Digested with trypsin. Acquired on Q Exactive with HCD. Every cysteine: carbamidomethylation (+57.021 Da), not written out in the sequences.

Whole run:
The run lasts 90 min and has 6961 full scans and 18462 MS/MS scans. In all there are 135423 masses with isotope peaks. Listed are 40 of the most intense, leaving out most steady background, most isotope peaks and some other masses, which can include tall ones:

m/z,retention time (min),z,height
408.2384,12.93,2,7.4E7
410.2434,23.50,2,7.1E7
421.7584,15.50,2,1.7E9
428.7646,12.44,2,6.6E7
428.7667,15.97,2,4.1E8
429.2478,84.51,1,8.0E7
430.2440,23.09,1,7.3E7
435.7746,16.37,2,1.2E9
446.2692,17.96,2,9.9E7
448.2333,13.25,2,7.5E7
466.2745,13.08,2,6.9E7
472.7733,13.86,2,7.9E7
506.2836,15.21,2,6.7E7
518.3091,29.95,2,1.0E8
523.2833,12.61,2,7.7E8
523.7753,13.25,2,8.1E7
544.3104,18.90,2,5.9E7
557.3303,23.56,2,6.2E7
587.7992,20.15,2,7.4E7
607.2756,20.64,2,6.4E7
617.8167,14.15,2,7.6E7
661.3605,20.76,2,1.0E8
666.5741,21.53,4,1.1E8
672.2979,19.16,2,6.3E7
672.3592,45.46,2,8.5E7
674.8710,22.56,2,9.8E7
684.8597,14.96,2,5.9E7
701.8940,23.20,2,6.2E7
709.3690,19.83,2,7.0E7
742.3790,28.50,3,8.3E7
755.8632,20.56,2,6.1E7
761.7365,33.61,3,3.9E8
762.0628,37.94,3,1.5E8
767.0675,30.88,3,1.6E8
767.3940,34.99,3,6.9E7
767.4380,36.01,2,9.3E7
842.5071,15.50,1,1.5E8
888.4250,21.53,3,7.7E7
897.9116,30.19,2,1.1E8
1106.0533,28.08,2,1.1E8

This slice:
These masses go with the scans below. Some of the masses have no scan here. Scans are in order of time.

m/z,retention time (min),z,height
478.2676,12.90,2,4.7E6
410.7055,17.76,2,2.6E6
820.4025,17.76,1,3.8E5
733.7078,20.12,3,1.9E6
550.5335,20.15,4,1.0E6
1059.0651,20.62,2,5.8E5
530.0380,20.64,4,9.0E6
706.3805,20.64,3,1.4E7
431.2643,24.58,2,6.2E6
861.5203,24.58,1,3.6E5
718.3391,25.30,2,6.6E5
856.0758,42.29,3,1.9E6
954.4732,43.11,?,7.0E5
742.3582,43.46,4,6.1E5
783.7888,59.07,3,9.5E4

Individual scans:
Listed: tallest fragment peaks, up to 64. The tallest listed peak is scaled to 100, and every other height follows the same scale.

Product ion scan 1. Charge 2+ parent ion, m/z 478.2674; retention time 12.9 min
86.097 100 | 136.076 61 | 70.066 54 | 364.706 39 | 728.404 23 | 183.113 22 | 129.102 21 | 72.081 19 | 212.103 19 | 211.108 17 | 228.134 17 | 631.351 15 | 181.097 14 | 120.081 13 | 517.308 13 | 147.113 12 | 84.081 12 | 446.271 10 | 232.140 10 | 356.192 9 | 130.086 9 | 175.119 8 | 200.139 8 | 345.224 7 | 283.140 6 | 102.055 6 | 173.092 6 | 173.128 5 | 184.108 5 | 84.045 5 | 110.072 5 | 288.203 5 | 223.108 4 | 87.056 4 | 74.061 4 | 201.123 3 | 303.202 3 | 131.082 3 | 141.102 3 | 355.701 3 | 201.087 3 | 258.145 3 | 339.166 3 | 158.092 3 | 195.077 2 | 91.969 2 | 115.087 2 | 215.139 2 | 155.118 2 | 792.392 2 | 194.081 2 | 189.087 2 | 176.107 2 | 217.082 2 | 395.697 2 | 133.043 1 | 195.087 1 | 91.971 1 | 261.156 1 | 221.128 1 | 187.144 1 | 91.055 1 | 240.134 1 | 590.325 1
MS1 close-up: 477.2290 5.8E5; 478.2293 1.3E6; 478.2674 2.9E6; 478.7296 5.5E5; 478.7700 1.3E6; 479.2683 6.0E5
Peak labels:
86.097 imm(L/I)
70.066 imm(P)
364.706 y7²⁺
728.404 y7
212.103 NP internal
211.108 b2-NH3
228.134 b2
631.351 y6
517.308 y5
446.271 y4
232.140 y2
356.192 y7-NH3²⁺
175.119 y1
200.139 a2
345.224 y3
283.140 PNA internal
173.092 AT internal
184.108 NP-CO internal
87.056 imm(N)
74.061 imm(T)
355.701 y7-H2O²⁺
158.092 y1-NH3
215.139 TL internal
187.144 TL-CO internal
Best candidate: LNPNATLGR 90%

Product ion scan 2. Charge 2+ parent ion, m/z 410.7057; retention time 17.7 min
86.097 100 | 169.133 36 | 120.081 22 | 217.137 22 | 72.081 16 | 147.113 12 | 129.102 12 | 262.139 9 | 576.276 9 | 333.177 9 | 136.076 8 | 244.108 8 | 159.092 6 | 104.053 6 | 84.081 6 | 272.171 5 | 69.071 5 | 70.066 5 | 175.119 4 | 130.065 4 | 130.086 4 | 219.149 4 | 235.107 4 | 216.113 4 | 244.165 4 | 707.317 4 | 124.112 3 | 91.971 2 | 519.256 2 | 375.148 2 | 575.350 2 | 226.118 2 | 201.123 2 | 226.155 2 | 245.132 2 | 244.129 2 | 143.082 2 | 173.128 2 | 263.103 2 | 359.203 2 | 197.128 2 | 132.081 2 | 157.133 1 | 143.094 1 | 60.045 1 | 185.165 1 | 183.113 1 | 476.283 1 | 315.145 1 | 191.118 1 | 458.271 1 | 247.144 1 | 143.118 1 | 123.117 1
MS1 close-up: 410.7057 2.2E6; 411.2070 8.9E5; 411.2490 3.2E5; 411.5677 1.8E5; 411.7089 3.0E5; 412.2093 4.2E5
Peak labels:
86.097 imm(L/I)
217.137 a2
147.113 y1
129.102 y1-H2O
262.139 y2
576.276 y5
333.177 y3
244.108 GW internal
159.092 imm(W)
104.053 imm(M)
84.081 imm(K-NH3)
130.086 y1-NH3
216.113 GW-CO internal
707.317 y6
519.256 y4
375.148 MGW internal
245.132 b2
244.129 y2-H2O
315.145 GWA internal
Best candidate: IMGWADK 95%

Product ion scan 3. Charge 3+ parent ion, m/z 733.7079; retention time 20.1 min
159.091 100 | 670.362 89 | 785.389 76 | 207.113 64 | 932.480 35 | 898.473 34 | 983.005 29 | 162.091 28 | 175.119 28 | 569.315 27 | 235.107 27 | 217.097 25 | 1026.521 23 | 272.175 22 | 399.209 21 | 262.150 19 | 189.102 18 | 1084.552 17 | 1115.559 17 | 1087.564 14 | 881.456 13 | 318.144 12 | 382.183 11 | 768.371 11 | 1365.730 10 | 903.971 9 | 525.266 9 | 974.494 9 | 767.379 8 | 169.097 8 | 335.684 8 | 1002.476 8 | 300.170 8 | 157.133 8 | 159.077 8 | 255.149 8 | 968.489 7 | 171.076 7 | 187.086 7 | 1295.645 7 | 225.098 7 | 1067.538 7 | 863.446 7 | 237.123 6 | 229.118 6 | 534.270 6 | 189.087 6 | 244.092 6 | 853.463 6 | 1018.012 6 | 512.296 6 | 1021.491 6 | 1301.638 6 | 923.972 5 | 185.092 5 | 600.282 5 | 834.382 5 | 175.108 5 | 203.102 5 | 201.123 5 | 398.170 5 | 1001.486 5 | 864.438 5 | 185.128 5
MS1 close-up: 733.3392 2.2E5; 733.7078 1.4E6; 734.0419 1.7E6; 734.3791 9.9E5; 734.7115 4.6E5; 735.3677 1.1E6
Peak labels:
159.091 imm(W)
670.362 y6
785.389 y7
207.113 a2
932.480 y17²⁺
898.473 y8
983.005 y18²⁺
175.119 y1
569.315 y5
235.107 b2
217.097 b2-H2O
1026.521 y19²⁺
272.175 IW-CO internal
399.209 y3
262.150 y2
1084.552 y9
1115.559 b11
1087.564 a11
318.144 b3-H2O
382.183 y3-NH3
1365.730 y12
903.971 y16²⁺
974.494 y18-NH3²⁺
767.379 y7-H2O
169.097 PA internal
335.684 y6²⁺
1002.476 b10
300.170 IW internal
157.133 AI-CO internal
159.077 TG internal
171.076 ST-H2O internal
225.098 HS internal
229.118 ID internal
534.270 y9-NH3²⁺
189.087 ST internal
1018.012 y19-NH3²⁺
512.296 y4
1301.638 b12
923.972 y17-NH3²⁺
834.382 b8
201.123 ID-CO internal
185.128 AI internal
Best candidate: FSTGGNNRPAIWIDTGIHSR 99%

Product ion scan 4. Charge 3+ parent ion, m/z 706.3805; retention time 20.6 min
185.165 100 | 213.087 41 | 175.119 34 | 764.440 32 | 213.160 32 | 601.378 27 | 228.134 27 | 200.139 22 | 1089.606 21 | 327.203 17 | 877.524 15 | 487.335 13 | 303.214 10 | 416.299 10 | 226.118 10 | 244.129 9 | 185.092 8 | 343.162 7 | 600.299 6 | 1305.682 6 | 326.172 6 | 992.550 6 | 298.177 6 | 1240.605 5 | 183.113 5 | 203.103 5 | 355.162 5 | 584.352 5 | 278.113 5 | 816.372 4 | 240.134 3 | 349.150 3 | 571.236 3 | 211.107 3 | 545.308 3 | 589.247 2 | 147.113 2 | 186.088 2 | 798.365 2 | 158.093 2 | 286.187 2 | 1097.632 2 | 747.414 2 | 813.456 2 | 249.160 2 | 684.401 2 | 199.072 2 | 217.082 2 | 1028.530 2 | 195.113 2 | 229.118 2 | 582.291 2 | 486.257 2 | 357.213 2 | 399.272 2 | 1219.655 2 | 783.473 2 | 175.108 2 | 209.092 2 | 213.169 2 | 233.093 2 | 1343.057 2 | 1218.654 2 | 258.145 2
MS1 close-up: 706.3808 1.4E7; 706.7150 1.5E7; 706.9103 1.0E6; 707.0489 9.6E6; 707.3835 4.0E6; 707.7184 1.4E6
Peak labels:
185.165 a2
213.087 PD internal
175.119 y1
764.440 y6
213.160 b2
601.378 y5
228.134 IN internal
200.139 y3-NH3²⁺
1089.606 y9
327.203 b3
877.524 y7
487.335 y4
303.214 y2
416.299 y3
244.129 DK internal
185.092 PD-CO internal
343.162 NLD internal
1305.682 y11
326.172 PDI internal
992.550 y8
1240.605 b11
584.352 y5-NH3
278.113 YN internal
240.134 KE-H2O internal
349.150 YNA internal
545.308 y9²⁺
186.088 NA internal
158.093 y1-NH3
286.187 y2-NH3
747.414 y6-NH3
199.072 ES-H2O internal
217.082 ES internal
1028.530 b9
229.118 LD internal
486.257 LDKE internal
357.213 LDK internal
399.272 y3-NH3
1219.655 y10 M+1
1218.654 y10
258.145 KE internal
Best candidate: VINLDKESEPDIYNAIKR 99%

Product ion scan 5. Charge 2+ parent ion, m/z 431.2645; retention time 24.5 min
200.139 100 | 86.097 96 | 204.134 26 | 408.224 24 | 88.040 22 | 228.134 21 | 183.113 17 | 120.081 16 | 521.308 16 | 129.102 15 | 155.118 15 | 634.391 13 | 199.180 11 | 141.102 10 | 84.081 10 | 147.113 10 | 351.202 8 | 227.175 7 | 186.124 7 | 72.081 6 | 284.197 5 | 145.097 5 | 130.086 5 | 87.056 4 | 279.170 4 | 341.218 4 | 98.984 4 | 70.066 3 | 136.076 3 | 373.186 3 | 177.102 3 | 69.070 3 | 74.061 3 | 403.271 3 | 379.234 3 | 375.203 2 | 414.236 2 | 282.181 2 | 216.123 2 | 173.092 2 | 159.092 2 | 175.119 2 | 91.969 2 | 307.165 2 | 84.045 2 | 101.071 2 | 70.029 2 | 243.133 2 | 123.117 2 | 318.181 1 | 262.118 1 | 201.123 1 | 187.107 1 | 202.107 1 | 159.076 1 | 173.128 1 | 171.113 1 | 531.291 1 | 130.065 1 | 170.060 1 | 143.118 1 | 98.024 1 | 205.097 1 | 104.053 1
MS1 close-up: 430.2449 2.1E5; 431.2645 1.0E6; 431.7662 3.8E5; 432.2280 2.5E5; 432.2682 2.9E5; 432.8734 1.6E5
Peak labels:
200.139 a2
86.097 imm(L/I)
204.134 y2
408.224 y4
228.134 b2
120.081 imm(F)
521.308 y5
129.102 y1-H2O
634.391 y6
199.180 II-CO internal
84.081 imm(K-NH3)
147.113 y1
351.202 y3
227.175 II internal
186.124 y2-H2O
284.197 IIG internal
130.086 y1-NH3
87.056 a1
341.218 b3
177.102 GF-CO internal
375.203 IGFG internal
318.181 IGF internal
262.118 GFG internal
187.107 y2-NH3
171.113 IG internal
143.118 IG-CO internal
205.097 GF internal
Best candidate: NIIIGFGK 95%

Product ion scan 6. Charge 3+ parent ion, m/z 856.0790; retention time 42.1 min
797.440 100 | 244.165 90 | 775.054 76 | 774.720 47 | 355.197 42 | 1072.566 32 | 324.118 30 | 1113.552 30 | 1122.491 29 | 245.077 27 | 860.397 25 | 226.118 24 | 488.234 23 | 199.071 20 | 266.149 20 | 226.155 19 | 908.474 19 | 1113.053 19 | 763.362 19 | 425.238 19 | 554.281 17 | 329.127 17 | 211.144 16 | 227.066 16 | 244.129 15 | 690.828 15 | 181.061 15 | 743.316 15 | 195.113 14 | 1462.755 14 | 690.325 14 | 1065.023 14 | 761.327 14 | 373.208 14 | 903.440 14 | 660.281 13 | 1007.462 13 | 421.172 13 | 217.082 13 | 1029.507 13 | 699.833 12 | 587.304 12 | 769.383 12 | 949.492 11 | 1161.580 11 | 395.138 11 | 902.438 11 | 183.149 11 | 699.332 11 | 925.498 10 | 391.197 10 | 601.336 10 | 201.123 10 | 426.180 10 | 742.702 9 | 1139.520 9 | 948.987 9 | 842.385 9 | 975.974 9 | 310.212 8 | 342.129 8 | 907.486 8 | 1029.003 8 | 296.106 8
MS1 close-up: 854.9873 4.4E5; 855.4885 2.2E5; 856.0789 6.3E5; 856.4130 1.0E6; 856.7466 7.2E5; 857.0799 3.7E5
Peak labels:
797.440 y7
244.165 y2
775.054 y20³⁺ M+1
774.720 y20³⁺
355.197 y3-H2O
1072.566 y9
324.118 b3-H2O
1113.552 y19²⁺ M+1
245.077 b2
226.118 QP internal
488.234 y4
266.149 PPA internal
226.155 y2-H2O
908.474 y8-NH3
1113.053 y19²⁺
425.238 PLVD internal
554.281 PLVDE internal
329.127 PAC internal
211.144 PL internal
227.066 b2-H2O
244.129 DK internal
195.113 PP internal
1462.755 y12
373.208 y3
660.281 PPACYA internal
421.172 b4-H2O
217.082 a2
1029.507 y17²⁺ M+1
587.304 y5
949.492 y16²⁺ M+1
1161.580 y20²⁺
395.138 ACY internal
183.149 PL-CO internal
925.498 y8
391.197 FDK internal
201.123 TV internal
426.180 PPAC internal
948.987 y16²⁺
310.212 PLV internal
342.129 b3
907.486 y8-H2O
1029.003 y17²⁺
Best candidate: EDPPACYATVFDKFQPLVDEPK 99%

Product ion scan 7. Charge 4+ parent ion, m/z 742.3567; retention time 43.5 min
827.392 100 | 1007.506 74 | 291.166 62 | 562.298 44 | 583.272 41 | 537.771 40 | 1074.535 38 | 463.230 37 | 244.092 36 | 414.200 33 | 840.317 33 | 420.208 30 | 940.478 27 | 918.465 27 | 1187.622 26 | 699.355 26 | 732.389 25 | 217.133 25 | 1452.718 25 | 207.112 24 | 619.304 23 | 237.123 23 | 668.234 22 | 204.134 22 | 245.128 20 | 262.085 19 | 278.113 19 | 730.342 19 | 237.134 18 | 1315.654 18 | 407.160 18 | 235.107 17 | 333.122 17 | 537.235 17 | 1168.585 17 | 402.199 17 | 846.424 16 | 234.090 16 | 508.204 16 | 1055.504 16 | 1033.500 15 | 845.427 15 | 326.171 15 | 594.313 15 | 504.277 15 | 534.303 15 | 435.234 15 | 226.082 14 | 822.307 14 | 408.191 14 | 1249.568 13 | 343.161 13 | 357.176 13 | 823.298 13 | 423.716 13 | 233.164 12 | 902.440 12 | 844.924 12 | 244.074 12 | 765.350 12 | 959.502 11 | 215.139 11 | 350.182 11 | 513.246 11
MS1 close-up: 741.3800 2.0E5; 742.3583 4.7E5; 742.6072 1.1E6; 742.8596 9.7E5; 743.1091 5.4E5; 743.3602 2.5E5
Peak labels:
827.392 y7
1007.506 y17²⁺
291.166 y3
562.298 PLDHV internal
583.272 y5
463.230 PLDH internal
244.092 NE internal
414.200 y7²⁺
840.317 b7
420.208 y4
940.478 y8
699.355 PLDHVH internal
217.133 PF-CO internal
1452.718 y12
204.134 y2
245.128 PF internal
262.085 CT internal
278.113 YN internal
730.342 y6
237.134 HV internal
1315.654 y11
333.122 b3
537.235 PFYE internal
1168.585 y10
402.199 y4-H2O
234.090 CT-CO internal
508.204 TYNE internal
1055.504 y9
845.427 y14²⁺ M+1
326.171 PLD internal
226.082 NE-H2O internal
822.307 b7-H2O
408.191 PFY internal
357.176 NEI internal
823.298 b7-NH3
902.440 y15²⁺
844.924 y14²⁺
244.074 CT-H2O internal
513.246 HFLD internal
Best candidate: TACTYNEIPLDHVHFLDLPFYESGK 99%
Likely interfering peptide: FSDTDWLDEISR (2+), giving b2 235.107, y4 504.277, y5 619.304, y6 732.389, y7 918.465, y10 1249.568

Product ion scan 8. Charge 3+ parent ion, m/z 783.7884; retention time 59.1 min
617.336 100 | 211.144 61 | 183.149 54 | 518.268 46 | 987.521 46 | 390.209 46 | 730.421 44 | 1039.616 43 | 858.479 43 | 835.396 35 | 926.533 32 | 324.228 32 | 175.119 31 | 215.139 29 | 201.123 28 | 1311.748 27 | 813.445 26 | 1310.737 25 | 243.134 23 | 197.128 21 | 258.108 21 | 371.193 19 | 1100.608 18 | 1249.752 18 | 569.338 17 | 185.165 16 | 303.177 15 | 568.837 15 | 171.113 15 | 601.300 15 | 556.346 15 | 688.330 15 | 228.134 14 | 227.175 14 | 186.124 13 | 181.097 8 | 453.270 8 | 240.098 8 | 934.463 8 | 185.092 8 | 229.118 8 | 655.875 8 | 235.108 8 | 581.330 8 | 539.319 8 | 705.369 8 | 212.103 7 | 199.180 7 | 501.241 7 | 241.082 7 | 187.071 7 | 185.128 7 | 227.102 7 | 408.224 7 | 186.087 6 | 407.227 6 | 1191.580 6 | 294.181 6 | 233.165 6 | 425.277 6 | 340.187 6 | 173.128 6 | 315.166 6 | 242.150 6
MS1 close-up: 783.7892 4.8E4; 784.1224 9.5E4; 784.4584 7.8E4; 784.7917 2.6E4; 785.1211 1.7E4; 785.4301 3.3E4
Peak labels:
617.336 y6
211.144 LP internal
183.149 LP-CO internal
518.268 y5
987.521 y9
390.209 y4
730.421 y7
1039.616 b9
858.479 y8
926.533 b8
324.228 ILP internal
175.119 y1
215.139 EI-CO internal
201.123 IS internal
1311.748 y12 M+1
813.445 b7
1310.737 y12
243.134 EI internal
258.108 QE internal
371.193 IQE internal
1100.608 y10
1249.752 b11
569.338 b10²⁺ M+1
303.177 y3
568.837 b10²⁺
556.346 b5
228.134 NI internal
227.175 IL internal
453.270 EILP internal
240.098 QE-H2O internal
655.875 y12²⁺
581.330 PLLEQ internal
539.319 b5-NH3
199.180 IL-CO internal
501.241 y5-NH3
407.227 b7²⁺
173.128 IS-CO internal
315.166 ISN internal
242.150 IQ internal
Best candidate: KISNIQEILPLLEQIVQSGAR 99%

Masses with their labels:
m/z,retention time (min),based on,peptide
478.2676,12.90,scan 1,LNPNATLGR
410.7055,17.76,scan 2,IMGWADK
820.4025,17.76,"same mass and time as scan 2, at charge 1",IMGWADK
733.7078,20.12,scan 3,FSTGGNNRPAIWIDTGIHSR
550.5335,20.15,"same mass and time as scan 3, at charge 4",FSTGGNNRPAIWIDTGIHSR
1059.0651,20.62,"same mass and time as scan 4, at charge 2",VINLDKESEPDIYNAIKR
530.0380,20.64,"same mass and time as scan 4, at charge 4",VINLDKESEPDIYNAIKR
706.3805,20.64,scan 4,VINLDKESEPDIYNAIKR
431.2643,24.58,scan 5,NIIIGFGK
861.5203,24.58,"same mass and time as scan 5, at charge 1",NIIIGFGK
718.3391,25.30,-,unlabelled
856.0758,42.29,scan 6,EDPPACYATVFDKFQPLVDEPK
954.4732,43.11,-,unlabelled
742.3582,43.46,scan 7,TACTYNEIPLDHVHFLDLPFYESGK
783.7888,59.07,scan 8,KISNIQEILPLLEQIVQSGAR